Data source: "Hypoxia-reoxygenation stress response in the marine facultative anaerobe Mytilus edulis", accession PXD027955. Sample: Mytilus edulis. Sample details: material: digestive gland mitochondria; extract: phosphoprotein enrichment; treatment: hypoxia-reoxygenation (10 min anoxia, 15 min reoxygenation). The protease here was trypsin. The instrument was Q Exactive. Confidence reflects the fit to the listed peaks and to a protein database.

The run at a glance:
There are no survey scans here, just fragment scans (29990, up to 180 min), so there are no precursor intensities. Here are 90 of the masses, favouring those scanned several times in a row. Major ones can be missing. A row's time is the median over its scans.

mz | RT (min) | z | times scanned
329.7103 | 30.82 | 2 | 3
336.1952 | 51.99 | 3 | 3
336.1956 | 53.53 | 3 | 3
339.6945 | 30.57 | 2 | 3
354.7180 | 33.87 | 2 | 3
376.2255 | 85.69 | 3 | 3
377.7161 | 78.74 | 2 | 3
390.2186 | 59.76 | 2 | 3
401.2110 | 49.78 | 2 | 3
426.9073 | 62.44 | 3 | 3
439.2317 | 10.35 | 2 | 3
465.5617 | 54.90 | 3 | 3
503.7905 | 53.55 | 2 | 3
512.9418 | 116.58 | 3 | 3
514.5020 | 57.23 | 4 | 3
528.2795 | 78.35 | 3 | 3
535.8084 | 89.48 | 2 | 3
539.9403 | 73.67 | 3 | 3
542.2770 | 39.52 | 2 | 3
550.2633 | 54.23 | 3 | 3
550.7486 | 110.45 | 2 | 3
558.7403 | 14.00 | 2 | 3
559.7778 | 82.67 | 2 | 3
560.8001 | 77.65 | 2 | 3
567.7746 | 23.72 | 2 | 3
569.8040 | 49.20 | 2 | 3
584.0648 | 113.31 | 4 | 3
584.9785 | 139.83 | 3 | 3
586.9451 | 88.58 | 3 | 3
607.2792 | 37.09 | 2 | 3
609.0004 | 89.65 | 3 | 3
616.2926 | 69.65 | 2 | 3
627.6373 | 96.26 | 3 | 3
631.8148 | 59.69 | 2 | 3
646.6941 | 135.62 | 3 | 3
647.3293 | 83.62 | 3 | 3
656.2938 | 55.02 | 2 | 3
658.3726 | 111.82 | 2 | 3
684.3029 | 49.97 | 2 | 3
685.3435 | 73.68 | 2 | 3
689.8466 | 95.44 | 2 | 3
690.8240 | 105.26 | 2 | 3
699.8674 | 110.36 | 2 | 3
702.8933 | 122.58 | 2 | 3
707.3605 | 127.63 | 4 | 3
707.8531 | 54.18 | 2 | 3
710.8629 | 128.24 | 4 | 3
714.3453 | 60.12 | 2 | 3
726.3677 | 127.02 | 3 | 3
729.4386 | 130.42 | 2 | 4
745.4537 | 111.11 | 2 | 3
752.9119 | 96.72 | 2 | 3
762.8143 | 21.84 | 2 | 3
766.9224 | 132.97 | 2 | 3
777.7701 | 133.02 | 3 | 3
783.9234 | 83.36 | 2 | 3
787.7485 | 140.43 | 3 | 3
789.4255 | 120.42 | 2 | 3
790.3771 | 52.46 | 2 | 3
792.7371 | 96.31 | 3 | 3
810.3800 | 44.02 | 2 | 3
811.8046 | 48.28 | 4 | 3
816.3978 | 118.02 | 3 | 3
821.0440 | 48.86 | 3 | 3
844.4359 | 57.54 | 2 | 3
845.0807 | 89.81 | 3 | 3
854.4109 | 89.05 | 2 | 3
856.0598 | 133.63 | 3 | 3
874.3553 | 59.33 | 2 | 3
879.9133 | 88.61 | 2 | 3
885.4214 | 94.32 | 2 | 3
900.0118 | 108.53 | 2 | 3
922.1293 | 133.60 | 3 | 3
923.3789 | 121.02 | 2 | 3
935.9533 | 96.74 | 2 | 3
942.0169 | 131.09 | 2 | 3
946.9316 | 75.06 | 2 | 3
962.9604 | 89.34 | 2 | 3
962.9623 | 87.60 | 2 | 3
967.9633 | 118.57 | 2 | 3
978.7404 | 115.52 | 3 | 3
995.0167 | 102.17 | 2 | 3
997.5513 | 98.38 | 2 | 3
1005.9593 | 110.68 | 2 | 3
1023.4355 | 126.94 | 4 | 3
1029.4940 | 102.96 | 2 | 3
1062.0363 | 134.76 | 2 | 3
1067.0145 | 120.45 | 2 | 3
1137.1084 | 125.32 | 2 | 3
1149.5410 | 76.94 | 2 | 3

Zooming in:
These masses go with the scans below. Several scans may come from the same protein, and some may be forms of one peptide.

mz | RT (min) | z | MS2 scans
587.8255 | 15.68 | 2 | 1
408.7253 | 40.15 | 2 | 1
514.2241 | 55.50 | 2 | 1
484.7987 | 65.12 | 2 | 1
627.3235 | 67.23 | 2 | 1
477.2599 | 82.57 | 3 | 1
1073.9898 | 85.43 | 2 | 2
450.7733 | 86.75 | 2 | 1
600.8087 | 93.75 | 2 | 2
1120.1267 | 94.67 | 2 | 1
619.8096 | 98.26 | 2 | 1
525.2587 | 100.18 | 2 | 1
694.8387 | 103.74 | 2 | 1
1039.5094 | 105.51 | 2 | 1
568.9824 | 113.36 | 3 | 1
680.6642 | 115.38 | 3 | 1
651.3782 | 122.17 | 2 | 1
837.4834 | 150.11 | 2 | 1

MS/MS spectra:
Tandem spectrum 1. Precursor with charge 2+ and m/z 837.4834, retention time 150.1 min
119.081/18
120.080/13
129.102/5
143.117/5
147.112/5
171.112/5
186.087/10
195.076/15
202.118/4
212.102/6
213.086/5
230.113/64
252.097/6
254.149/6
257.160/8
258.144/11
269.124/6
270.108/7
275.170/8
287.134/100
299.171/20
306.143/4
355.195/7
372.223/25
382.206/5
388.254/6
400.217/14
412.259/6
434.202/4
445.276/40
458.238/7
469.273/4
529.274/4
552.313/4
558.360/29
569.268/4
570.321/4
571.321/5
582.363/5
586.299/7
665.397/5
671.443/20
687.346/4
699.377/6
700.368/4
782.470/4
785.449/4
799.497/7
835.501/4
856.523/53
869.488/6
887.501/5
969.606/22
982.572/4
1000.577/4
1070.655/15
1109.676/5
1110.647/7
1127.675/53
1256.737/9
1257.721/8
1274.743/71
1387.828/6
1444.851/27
Candidates:
- TQGIFGTIGQLLGLQK (99%)
Source protein: Cytochrome b-c1 complex subunit 7 (C3S6, B6CMN2)
Annotated peaks: b3 (287.134); y12 (1274.743); b2 (230.113); y11 (1127.675); y8 (856.523); y4 (445.276); y5 (558.360); y14 (1444.851); a4 (372.223); y9 (969.606); QGI internal (299.171); y6 (671.443); y10 (1070.655); b4 (400.217); F immonium (120.080); y2-NH3 (258.144); QG internal (186.087); y12-H2O (1256.737); y2-H2O (257.160); y2 (275.170); y12-NH3 (1257.721); y7 (799.497); b3-NH3 (270.108); b6-H2O (586.299); y11-NH3 (1110.647); y3 (388.254); b2-H2O (212.102); b3-H2O (269.124); y13 (1387.828); b4-H2O (382.206); GI internal (171.112); GI-CO internal (143.117); y1 (147.112); y1-H2O (129.102); b2-NH3 (213.086); FGT internal (306.143); y7-NH3 (782.470); b7-H2O (687.346); a2 (202.118); b5-H2O (529.274)

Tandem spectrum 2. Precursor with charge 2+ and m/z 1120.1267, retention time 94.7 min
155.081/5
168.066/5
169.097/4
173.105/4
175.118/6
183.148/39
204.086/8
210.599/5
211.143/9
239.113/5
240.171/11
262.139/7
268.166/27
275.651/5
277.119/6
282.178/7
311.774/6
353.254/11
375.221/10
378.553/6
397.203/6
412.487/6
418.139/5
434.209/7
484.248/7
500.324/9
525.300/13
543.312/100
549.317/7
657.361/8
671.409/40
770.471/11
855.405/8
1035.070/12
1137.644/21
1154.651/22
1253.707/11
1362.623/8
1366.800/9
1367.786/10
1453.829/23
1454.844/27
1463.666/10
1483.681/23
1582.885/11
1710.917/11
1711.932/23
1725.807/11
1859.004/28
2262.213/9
Candidates:
- LGPIFEQ[Deamidated]SLVQQQVKPALDK (95%)
Source protein: PPP2R1 (MEDL_18383, A0A8S3R522)
Annotated peaks: y5 (543.312); y6 (671.409); PI-CO internal (183.148); y16 (1859.004); y13 isotope (1454.844); b3 (268.166); y13 (1453.829); y15 (1711.932); y10 (1154.651); y10-NH3 (1137.644); y5-H2O (525.300); y18++ (1035.070); y11 (1253.707); a3 (240.171); y7 (770.471); y14 (1582.885); y3 (375.221); PI internal (211.143); y12 (1366.800); b6 (657.361); VQQQ internal (484.248); y2 (262.139); FE internal (277.119); GP internal (155.081); PA internal (169.097)

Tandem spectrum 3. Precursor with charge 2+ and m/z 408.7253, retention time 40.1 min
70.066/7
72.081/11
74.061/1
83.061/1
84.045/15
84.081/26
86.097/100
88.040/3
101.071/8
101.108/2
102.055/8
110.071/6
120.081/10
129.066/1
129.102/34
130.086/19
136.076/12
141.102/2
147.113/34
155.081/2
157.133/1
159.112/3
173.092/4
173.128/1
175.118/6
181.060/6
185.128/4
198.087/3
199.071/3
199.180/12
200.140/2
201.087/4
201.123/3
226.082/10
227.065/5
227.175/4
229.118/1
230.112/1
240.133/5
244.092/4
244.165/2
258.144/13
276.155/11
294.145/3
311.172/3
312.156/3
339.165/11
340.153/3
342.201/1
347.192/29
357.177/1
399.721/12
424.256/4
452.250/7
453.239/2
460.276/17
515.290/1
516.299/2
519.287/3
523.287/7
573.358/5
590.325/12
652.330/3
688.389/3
Candidates:
- QDLLAEK (99%)
Source protein: Guanine nucleotide-binding protein G(s) subunit alpha (MEDL_2858, A0A8S3PU17)
Annotated peaks: L/I immonium (86.097); y1-H2O (129.102); y1 (147.113); y3 (347.192); K-NH3 immonium (84.081); y1-NH3 (130.086); y4 (460.276); E-H2O immonium (84.045); y2-H2O (258.144); precursor-H2O++ (399.721); LL-CO internal (199.180); y2 (276.155); b3-H2O (339.165); b2-H2O (226.082); E immonium (102.055); a1 (101.071); b4-H2O (452.250); b5-H2O (523.287); y5 (573.358); b2-NH3 (227.065); LL internal (227.175); AE internal (201.087); b2 (244.092); AE-CO internal (173.092); LA internal (185.128); y6 (688.389); b3-NH3 (340.153); DL-CO internal (201.123); b6-H2O (652.330); D immonium (88.040); b4-NH3 (453.239); K immonium (101.108); DL internal (229.118); b3 (357.177); LA-CO internal (157.133); DLL internal (342.201)

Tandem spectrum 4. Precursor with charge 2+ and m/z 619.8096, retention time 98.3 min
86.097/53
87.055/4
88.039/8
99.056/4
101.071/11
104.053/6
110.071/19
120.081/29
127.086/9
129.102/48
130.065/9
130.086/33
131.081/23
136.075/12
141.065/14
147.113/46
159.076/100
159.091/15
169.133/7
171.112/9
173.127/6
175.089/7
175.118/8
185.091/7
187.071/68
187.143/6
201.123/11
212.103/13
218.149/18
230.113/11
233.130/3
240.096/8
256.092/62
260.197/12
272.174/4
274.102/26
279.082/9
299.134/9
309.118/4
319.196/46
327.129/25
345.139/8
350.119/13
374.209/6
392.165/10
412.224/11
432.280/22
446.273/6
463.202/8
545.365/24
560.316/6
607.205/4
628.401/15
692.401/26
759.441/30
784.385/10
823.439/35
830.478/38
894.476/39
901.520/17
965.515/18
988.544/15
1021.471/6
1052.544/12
Candidates:
- DASAAMM[Oxidation]LLTAK (98%)
Source protein: TROVE2 (MEDL_31790, A0A8S3SBJ0)
Annotated peaks: a2 (159.076); b2 (187.071); b3-H2O (256.092); L/I immonium (86.097); y1-H2O (129.102); y3 (319.196); y1 (147.113); y8 (894.476); y8-CH4SO (830.478); y7 (823.439); y1-NH3 (130.086); y7-CH4SO (759.441); y6 (692.401); b3 (274.102); b4-H2O (327.129); y5 (545.365); y4 (432.280); y9 (965.515); y2 (218.149); y9-CH4SO (901.520); y6-CH4SO (628.401); y10-CH4SO (988.544); ASA-H2O internal (212.103); AMM[Oxidation] internal (350.119); y10 (1052.544); y7++ (412.224); ASA internal (230.113); y2-NH3 (201.123); MM[Oxidation]L internal (392.165); MM[Oxidation] internal (279.082); b4 (345.139); AMM[Oxidation]L internal (463.202); a1 (88.039); M[Oxidation]LL internal (374.209); M immonium (104.053); b10 (1021.471)

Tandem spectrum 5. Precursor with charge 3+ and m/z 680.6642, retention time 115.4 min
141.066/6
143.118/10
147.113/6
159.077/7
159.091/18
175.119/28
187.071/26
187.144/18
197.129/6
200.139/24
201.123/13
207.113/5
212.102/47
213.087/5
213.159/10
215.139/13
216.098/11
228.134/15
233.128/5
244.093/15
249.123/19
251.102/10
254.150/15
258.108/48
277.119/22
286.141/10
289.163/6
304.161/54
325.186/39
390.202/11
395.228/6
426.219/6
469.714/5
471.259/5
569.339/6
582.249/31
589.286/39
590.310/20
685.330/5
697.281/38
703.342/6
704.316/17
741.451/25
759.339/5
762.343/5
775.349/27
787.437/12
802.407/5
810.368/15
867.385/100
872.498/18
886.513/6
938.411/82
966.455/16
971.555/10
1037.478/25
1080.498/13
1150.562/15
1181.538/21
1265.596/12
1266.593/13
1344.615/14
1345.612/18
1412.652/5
Candidates: unknown
Part of the spectrum fits: ADALPNIYTNVGLDYDER (3+, m/z 680.33): y1 (175.119); b2 (187.071); b3 (258.108); y2 (304.161); y4 (582.249); y5 (697.281); y6 (810.368); y7 (867.385); y8 (966.455); y9 (1080.498); y10 (1181.538); y11 (1344.615)

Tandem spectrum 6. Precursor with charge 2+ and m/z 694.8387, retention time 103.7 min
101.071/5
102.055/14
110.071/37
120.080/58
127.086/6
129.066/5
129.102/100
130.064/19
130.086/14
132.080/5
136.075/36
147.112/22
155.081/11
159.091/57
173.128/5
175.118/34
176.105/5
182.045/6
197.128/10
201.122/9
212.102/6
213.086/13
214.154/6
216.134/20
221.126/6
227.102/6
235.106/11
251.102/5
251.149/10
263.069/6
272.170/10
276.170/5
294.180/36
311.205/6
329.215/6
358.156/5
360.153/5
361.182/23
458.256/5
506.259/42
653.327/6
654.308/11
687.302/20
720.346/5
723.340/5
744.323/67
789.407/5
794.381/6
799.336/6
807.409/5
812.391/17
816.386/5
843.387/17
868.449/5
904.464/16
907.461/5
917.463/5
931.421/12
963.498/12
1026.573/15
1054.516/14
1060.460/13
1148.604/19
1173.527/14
Candidates:
- SKLEDYFPDFK (99%)
Source protein: Guanine nucleotide-binding protein G(s) subunit alpha (MEDL_2858, A0A8S3PU17)
Annotated peaks: y1-H2O (129.102); F immonium (120.080); y4 (506.259); Y immonium (136.075); y2 (294.180); y1 (147.112); b2 (216.134); E immonium (102.055); y9 (1173.527); y1-NH3 (130.086); y8 (1060.460); y7 (931.421); b3 (329.215); b3-H2O (311.205); y5 (653.327); y6 (816.386); y2-H2O (276.170); b4 (458.256); FPD internal (360.153)

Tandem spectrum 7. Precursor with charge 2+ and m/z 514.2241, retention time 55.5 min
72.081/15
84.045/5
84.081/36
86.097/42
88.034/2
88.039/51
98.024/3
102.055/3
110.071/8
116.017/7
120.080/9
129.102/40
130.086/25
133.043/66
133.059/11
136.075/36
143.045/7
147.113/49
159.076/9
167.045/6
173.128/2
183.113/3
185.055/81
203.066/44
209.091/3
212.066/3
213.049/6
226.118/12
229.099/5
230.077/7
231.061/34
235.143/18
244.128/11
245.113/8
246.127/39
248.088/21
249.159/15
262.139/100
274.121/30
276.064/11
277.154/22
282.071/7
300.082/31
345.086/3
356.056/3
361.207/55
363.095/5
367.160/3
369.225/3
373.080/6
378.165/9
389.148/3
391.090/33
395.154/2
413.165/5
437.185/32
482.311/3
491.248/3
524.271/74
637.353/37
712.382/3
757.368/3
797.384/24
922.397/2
Candidates:
- DDC[Carbamidomethyl]LYVDK (99%)
Source protein: Cytochrome b-c1 complex subunit 7 (C3S6, B6CMN2)
Annotated peaks: y2 (262.139); y4 (524.271); C(cam) immonium (133.043); y3 (361.207); a1 (88.039); y1 (147.113); a2 (203.066); L/I immonium (86.097); y1-H2O (129.102); C[Carbamidomethyl]L-CO internal (246.127); y5 (637.353); Y immonium (136.075); K-NH3 immonium (84.081); b2 (231.061); b3 (391.090); C[Carbamidomethyl]LY internal (437.185); C[Carbamidomethyl]L internal (274.121); y1-NH3 (130.086); y6 (797.384); LY internal (277.154); V immonium (72.081); LY-CO internal (249.159); y2-H2O (244.128); DC[Carbamidomethyl] internal (276.064); YVD internal (378.165); y2-NH3 (245.113); b2-H2O (213.049); b3-H2O (373.080); a3 (363.095); DC[Carbamidomethyl]L internal (389.148); LYVD internal (491.248)

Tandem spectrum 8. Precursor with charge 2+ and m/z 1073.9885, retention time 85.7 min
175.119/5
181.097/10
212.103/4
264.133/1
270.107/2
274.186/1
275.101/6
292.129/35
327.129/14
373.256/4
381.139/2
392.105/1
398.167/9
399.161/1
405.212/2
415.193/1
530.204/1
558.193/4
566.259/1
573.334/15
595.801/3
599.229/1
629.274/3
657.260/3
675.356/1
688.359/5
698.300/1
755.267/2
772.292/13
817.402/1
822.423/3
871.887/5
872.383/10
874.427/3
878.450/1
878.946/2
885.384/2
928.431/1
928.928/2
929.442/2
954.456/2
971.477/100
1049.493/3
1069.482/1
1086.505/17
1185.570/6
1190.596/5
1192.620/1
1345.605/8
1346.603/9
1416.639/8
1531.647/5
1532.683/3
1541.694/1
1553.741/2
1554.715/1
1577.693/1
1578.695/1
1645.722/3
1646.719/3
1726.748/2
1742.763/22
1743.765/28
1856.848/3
Candidates:
- YQIPNDAC[Carbamidomethyl]VDPGEDAEVVR (99%)
Source protein: Guanine nucleotide-binding protein G(s) subunit alpha (MEDL_2858, A0A8S3PU17)
Annotated peaks: y9 (971.477); b2 (292.129); y16 isotope (1743.765); y16 (1742.763); y10 (1086.505); y5 (573.334); PND internal (327.129); y16++ isotope (872.383); y12 isotope (1346.603); PNDA internal (398.167); y12 (1345.605); y13 (1416.639); y11 (1185.570); b2-NH3 (275.101); y16++ (871.887); y6 (688.359); y1 (175.119); PN internal (212.103); PNDAC[Carbamidomethyl] internal (558.193); y3 (373.256); y15 isotope (1646.719); y8 (874.427); y15 (1645.722); y9-NH3 (954.456); y17++ isotope (928.928); b3 (405.212); DPG internal (270.107); y17++ (928.431); y2 (274.186); y10-NH3 (1069.482); y7 (817.402); PGEDAE internal (599.229); a2 (264.133)

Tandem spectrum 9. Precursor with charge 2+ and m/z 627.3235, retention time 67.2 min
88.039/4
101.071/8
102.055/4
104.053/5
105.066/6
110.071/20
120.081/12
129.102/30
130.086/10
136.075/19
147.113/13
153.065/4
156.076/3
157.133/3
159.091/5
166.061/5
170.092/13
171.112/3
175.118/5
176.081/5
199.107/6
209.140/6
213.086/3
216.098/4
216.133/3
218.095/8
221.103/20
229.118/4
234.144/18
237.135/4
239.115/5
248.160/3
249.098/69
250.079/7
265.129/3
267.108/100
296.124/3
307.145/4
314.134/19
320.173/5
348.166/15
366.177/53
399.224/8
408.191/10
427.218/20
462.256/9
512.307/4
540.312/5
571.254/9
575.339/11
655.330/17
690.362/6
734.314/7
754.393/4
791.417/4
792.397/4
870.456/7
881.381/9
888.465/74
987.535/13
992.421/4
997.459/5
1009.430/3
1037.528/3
Candidates:
- EHVPTDLLDSK (99%)
Source protein: TROVE2 (MEDL_31790, A0A8S3SBJ0)
Annotated peaks: b2 (267.108); y8 (888.465); b2-H2O (249.098); b3 (366.177); y1-H2O (129.102); PTDL internal (427.218); H immonium (110.071); PTD internal (314.134); y2 (234.144); PTDLLD internal (655.330); b3-H2O (348.166); y9 (987.535); y1 (147.113); y5 (575.339); y1-NH3 (130.086); y4 (462.256); y8-H2O (870.456); HV-CO internal (209.140); PT internal (199.107); y6 (690.362); a2 (239.115); a1 (102.055); HV internal (237.135); y7 (791.417); D immonium (88.039); DL internal (229.118); PT-CO internal (171.112); PTD-H2O internal (296.124); y2-H2O (216.133)

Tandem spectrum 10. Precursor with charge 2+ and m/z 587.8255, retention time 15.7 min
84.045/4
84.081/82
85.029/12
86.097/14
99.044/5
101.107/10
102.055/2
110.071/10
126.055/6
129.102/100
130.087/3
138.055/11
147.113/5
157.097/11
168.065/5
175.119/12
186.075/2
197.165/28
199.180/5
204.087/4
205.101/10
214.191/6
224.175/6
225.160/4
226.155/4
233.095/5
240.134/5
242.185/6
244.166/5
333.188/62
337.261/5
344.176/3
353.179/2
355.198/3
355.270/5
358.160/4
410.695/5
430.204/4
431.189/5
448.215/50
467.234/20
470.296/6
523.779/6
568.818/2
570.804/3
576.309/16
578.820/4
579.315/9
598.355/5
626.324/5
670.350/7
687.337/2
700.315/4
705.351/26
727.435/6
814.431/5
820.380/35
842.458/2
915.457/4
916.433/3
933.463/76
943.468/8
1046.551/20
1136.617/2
Candidates:
- KILDEKN[Deamidated]GTR (99%)
Source protein: Cytochrome b-c1 complex subunit 7 (C3S6, B6CMN2)
Annotated peaks: K-NH3 immonium (84.081); y8 (933.463); y3 (333.188); y4 (448.215); y7 (820.380); y6 (705.351); y8++ (467.234); y9 (1046.551); y5 (576.309); L/I immonium (86.097); y1 (175.119); a1 (101.107); precursor-NH3++ (579.315); b2 (242.185); y9++ (523.779); b2-H2O (224.175); a2 (214.191); b4 (470.296); b6 (727.435); b3 (355.270); y4-NH3 (431.189); y7++ (410.695); b3-H2O (337.261); y4-H2O (430.204); precursor-H2O++ (578.820); E-H2O immonium (84.045); b2-NH3 (225.160); y8-H2O (915.457); LDE internal (358.160); y6-H2O++ (344.176); y8-NH3 (916.433); b7 (842.458); E immonium (102.055); y6++ (353.179); y6-H2O (687.337)

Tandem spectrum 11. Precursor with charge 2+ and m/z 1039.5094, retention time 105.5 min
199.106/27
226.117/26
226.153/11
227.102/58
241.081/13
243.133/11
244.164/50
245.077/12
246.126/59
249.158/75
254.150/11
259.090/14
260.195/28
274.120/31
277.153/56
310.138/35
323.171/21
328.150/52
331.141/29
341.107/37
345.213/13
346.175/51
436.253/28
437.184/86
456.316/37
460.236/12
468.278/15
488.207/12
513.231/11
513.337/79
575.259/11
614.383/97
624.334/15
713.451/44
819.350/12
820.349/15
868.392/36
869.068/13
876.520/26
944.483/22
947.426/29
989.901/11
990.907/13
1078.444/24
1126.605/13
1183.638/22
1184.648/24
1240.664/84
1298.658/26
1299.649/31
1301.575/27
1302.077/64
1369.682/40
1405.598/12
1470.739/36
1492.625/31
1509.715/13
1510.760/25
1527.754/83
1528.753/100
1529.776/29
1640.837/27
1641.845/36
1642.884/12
Candidates:
- YLC[Carbamidomethyl]LGTEGGSYYVTGPVLK at M+1 (90%)
Source protein: TROVE2 (MEDL_31790, A0A8S3SBJ0)
Annotated peaks: y15 isotope (1528.753); y6 (614.383); b3 (437.184); y12 (1240.664); y15 (1527.754); y5 (513.337); a2 (249.158); LC[Carbamidomethyl]-CO internal (246.126); b2 (277.153); y7 (713.451); y13 (1369.682); y4 (456.316); y16 isotope (1641.845); y14 (1470.739); LC[Carbamidomethyl] internal (274.120); C[Carbamidomethyl]LG internal (331.141); y2 (260.195); y16 (1640.837); y8 (876.520); y11 isotope (1184.648); y11 (1183.638); y10 (1126.605); SYYV internal (513.231); GPV internal (254.150)

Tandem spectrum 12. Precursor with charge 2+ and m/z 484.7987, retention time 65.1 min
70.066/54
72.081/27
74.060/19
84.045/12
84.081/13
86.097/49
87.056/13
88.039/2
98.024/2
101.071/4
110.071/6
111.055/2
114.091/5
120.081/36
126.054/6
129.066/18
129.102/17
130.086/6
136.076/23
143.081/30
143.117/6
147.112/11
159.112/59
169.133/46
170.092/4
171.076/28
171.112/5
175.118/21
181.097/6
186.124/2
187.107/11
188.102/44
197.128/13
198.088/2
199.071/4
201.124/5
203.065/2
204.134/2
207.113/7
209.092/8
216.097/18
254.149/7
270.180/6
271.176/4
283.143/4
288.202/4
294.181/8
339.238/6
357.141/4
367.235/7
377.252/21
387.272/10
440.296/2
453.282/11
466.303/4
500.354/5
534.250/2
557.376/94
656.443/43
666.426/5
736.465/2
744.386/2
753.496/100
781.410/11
Candidates:
- NTPVGLVIR (99%)
Source protein: TROVE2 (MEDL_31790, A0A8S3SBJ0)
Annotated peaks: y7 (753.496); y5 (557.376); P immonium (70.066); L/I immonium (86.097); PV-CO internal (169.133); a2 (188.102); y6 (656.443); V immonium (72.081); y1 (175.118); y7++ (377.252); T immonium (74.060); b2 (216.097); a1 (87.056); PV internal (197.128); y3 (387.272); PVG internal (254.149); PVGL internal (367.235); VGL internal (270.180); GL-CO internal (143.117); GL internal (171.112); y4 (500.354); PVGLV internal (466.303); y2-NH3 (271.176); b2-NH3 (199.071); y2 (288.202); b2-H2O (198.088); y7-NH3 (736.465)

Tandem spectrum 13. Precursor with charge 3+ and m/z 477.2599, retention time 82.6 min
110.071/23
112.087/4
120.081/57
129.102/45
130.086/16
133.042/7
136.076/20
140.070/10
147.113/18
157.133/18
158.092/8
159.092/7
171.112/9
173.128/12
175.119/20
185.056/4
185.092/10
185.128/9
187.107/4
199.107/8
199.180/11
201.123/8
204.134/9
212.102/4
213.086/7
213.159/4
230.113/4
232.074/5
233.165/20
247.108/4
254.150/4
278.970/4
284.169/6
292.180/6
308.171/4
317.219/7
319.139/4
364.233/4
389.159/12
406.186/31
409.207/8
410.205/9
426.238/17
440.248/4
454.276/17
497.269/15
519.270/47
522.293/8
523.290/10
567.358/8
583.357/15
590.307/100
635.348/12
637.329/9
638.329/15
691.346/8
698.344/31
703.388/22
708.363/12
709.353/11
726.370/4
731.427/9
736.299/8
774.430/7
Candidates:
- QTPTINALAIC[Carbamidomethyl]AR at M+1 (80%)
- QTPTLNALAIC[Carbamidomethyl]AR at M+1 (20%)
Source protein: TROVE2 (MEDL_31790, A0A8S3SBJ0)
Annotated peaks, taking the likeliest candidate: y5 (590.307); y4 (519.270); y3 (406.186); y6 (703.388); y1 (175.119); PTINA internal (497.269); b6-H2O isotope (638.329); y3-NH3 (389.159); b7-H2O (708.363); b7-NH3 (709.353); b5-H2O (523.290); b4-H2O (410.205); b6-H2O (637.329); y1-NH3 (158.092); b2-NH3 (213.086); C(cam) immonium (133.042); y7 (774.430); b2 (230.113); b7 (726.370); b2-H2O (212.102); R-NH3 immonium (112.087)

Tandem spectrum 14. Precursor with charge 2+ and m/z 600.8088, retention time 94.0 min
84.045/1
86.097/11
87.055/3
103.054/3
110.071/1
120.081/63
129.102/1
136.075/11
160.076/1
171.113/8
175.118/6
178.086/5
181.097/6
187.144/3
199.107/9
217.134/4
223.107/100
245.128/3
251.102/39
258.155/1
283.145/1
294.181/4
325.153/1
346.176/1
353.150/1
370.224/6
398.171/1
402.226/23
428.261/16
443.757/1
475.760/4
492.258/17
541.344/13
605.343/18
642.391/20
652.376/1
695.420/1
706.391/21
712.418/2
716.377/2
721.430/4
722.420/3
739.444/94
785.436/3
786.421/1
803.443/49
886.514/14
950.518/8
Candidates:
- SYFPTLGLM[Oxidation]R (99%)
Source protein: Cytochrome b-c1 complex subunit 7 (C3S6, B6CMN2)
Annotated peaks: a2 (223.107); y7-CH4SO (739.444); F immonium (120.081); y7 (803.443); b2 (251.102); y7++ (402.226); y6 (706.391); y6-CH4SO (642.391); y5 (605.343); y4 (492.258); y4-CH4SO (428.261); y8-CH4SO (886.514); y5-CH4SO (541.344); Y immonium (136.075); L/I immonium (86.097); PT internal (199.107); LG internal (171.113); y8 (950.518); y1 (175.118); y7-CH4SO++ (370.224); PT-H2O internal (181.097); FP-CO internal (217.134); y8++ (475.760); FP internal (245.128); y7-H2O (785.436); y2-CH4SO (258.155); FPT internal (346.176); b3 (398.171); y7-NH3 (786.421); y8-CH4SO++ (443.757)

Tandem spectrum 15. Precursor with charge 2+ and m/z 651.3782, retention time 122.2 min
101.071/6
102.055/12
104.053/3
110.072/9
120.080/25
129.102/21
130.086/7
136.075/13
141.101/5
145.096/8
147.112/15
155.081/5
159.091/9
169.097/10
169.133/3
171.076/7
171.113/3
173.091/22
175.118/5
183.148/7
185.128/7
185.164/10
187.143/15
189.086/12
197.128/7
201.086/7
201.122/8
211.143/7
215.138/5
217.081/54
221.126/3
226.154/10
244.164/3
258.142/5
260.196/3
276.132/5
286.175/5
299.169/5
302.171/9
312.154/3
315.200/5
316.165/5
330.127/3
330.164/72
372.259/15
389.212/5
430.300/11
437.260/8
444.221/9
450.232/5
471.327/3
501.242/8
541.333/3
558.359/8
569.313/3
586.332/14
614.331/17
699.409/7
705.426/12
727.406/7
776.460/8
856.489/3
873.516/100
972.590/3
Candidates:
- TDLVPAFQGLLK (99%)
Source protein: PPP2R1 (MEDL_18383, A0A8S3R522)
Annotated peaks: y8 (873.516); b3 (330.164); b2 (217.081); F immonium (120.080); y1-H2O (129.102); PAFQGL internal (614.331); y1 (147.112); y6 (705.426); a2 (189.086); y4 (430.300); PA internal (169.097); PAFQ internal (444.221); a3 (302.171); y7 (776.460); PAFQG internal (501.242); y8++ (437.260); y5 (558.359); VP internal (197.128); y1-NH3 (130.086); Q immonium (101.071); PAF internal (316.165); PA-CO internal (141.101); QGL internal (299.169); FQ internal (276.132); b3-H2O (312.154); GL internal (171.113); y2 (260.196); y9 (972.590); VP-CO internal (169.133); y8-NH3 (856.489); y5-NH3 (541.333)

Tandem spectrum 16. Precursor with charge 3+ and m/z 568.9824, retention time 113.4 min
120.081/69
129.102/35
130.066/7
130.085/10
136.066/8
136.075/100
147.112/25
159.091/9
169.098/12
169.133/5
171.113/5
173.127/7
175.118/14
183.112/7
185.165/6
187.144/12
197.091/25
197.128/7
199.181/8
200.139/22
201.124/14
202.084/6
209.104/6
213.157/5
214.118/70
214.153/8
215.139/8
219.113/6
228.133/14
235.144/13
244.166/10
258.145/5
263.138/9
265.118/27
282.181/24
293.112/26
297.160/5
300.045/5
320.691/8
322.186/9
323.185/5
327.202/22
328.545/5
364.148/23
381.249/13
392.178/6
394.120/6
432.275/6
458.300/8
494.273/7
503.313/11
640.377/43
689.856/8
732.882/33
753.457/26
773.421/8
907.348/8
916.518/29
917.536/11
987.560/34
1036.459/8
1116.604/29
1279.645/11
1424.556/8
Candidates:
- VNLVYEAYIHALTAK (99%)
Source protein: Uncharacterized protein (MEDL_16650, A0A8S3QY86)
Annotated peaks: Y immonium (136.075); b2 (214.118); y6 (640.377); y1-H2O (129.102); y9 (987.560); y10 (1116.604); y8 (916.518); YE-CO internal (265.118); YE internal (293.112); y7 (753.457); y1 (147.112); b2-NH3 (197.091); YEA internal (364.148); b3 (327.202); y2-H2O (200.139); y2-NH3 (201.124); NL internal (228.133); VY-CO internal (235.144); LT-CO internal (187.144); y5 (503.313); y11 (1279.645); y1-NH3 (130.085); VY internal (263.138); IHA internal (322.186); y6++ (320.691); LT internal (215.139); LT-H2O internal (197.128); y4 (432.275); VYE internal (392.178); LV-CO internal (185.165); HA internal (209.104); LV internal (213.157)

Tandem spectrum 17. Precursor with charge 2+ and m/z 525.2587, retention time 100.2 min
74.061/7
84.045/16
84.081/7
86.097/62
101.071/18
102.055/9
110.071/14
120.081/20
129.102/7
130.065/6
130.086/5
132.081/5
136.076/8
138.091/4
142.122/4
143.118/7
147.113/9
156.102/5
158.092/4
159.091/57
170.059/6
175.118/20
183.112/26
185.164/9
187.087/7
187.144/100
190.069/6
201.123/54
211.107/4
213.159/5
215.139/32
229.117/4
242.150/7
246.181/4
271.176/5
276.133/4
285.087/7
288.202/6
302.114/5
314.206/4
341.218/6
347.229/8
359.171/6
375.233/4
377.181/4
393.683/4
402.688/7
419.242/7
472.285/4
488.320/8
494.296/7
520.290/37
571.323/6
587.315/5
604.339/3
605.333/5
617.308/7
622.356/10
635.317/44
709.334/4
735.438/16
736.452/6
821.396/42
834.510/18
Candidates:
- EVWDTMLR (99%)
Source protein: TROVE2 (MEDL_31790, A0A8S3SBJ0)
Annotated peaks: L/I immonium (86.097); W immonium (159.091); a2 (201.123); y5 (635.317); y6 (821.396); y4 (520.290); y1 (175.118); E-H2O immonium (84.045); a1 (102.055); y3 (419.242); y6-NH3++ (402.688); T immonium (74.061); y5-H2O (617.308); y2 (288.202); WD internal (302.114); y2-NH3 (271.176); y1-NH3 (158.092); b2-H2O (211.107); b2 (229.117)
Another precursor seems to contribute: TLVIQFTVK (2+, m/z 524.82): y1 (147.113); b2 (215.139); y2 (246.181); b3 (314.206); y3 (347.229); y4 (494.296); y5 (622.356); y6 (735.438); y7 (834.510)

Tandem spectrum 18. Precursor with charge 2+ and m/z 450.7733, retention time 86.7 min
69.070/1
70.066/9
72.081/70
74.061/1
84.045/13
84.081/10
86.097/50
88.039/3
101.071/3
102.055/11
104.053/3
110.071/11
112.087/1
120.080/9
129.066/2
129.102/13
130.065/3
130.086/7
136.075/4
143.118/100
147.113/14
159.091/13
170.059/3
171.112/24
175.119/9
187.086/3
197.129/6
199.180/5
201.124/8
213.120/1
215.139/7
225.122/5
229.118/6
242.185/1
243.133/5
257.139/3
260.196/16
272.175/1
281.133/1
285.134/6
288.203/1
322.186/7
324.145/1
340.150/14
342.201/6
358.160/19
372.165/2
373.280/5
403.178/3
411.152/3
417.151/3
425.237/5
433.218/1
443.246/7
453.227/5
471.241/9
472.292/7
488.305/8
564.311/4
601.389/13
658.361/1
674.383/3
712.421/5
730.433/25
Candidates:
- AVELDILK (99%)
Source protein: PPP2R1 (MEDL_18383, A0A8S3R522)
Annotated peaks: a2 (143.118); V immonium (72.081); L/I immonium (86.097); y6 (730.433); b2 (171.112); ELD internal (358.160); y2 (260.196); y1 (147.113); ELD-H2O internal (340.150); E-H2O immonium (84.045); y5 (601.389); y1-H2O (129.102); E immonium (102.055); K-NH3 immonium (84.081); ELDI internal (471.241); y4 (488.305); VE-CO internal (201.124); EL-CO internal (215.139); y1-NH3 (130.086); VE internal (229.118); VEL internal (342.201); EL-H2O internal (225.122); y3 (373.280); EL internal (243.133); y6-H2O (712.421); D immonium (88.039); y2-H2O (242.185)

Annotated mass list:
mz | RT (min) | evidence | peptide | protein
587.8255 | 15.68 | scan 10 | KILDEKN[Deamidated]GTR | C3S6
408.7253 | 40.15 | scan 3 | QDLLAEK | Guanine nucleotide-binding protein G(s) subunit alpha (A0A8S3PU17)
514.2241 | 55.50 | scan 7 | DDC[Carbamidomethyl]LYVDK | C3S6
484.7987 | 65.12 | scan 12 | NTPVGLVIR | TROVE2 (A0A8S3SBJ0)
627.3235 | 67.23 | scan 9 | EHVPTDLLDSK | TROVE2 (A0A8S3SBJ0)
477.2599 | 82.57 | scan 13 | QTPTINALAIC[Carbamidomethyl]AR at M+1 (I or L uncertain) | TROVE2 (A0A8S3SBJ0)
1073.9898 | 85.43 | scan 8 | YQIPNDAC[Carbamidomethyl]VDPGEDAEVVR | Guanine nucleotide-binding protein G(s) subunit alpha (A0A8S3PU17)
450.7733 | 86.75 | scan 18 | AVELDILK | PPP2R1 (A0A8S3R522)
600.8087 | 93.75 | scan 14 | SYFPTLGLM[Oxidation]R | C3S6
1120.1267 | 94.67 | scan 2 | LGPIFEQ[Deamidated]SLVQQQVKPALDK | PPP2R1 (A0A8S3R522)
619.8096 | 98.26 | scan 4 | DASAAMM[Oxidation]LLTAK | TROVE2 (A0A8S3SBJ0)
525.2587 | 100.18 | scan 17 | EVWDTMLR | TROVE2 (A0A8S3SBJ0)
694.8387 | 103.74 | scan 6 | SKLEDYFPDFK | Guanine nucleotide-binding protein G(s) subunit alpha (A0A8S3PU17)
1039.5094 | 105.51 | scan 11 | YLC[Carbamidomethyl]LGTEGGSYYVTGPVLK at M+1 | TROVE2 (A0A8S3SBJ0)
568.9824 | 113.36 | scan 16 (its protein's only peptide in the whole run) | VNLVYEAYIHALTAK | Uncharacterized protein (A0A8S3QY86) (rests on one peptide)
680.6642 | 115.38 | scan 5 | unlabelled | -
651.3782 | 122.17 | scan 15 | TDLVPAFQGLLK | PPP2R1 (A0A8S3R522)
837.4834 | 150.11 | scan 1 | TQGIFGTIGQLLGLQK | C3S6

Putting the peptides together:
- Scans 1, 7, 10 and 14: 4 peptides of Cytochrome b-c1 complex subunit 7 (C3S6, B6CMN2). These scans cover residues 19-36, 100-109 and 111-126 of its 130 residues.
- Scans 2, 15 and 18: 3 peptides of PPP2R1 (MEDL_18383, A0A8S3R522). These scans cover residues 196-203, 282-293 and 548-567 of its 630 residues.
- Scans 3, 6 and 8: 3 peptides of Guanine nucleotide-binding protein G(s) subunit alpha (MEDL_2858, A0A8S3PU17). These scans cover residues 74-80, 86-96 and 98-116 of its 174 residues.
- Scans 4, 9, 11, 12, 13 and 17: 6 peptides of TROVE2 (MEDL_31790, A0A8S3SBJ0). These scans cover residues 54-72, 107-119, 209-217, 274-292 and 413-424 of its 640 residues.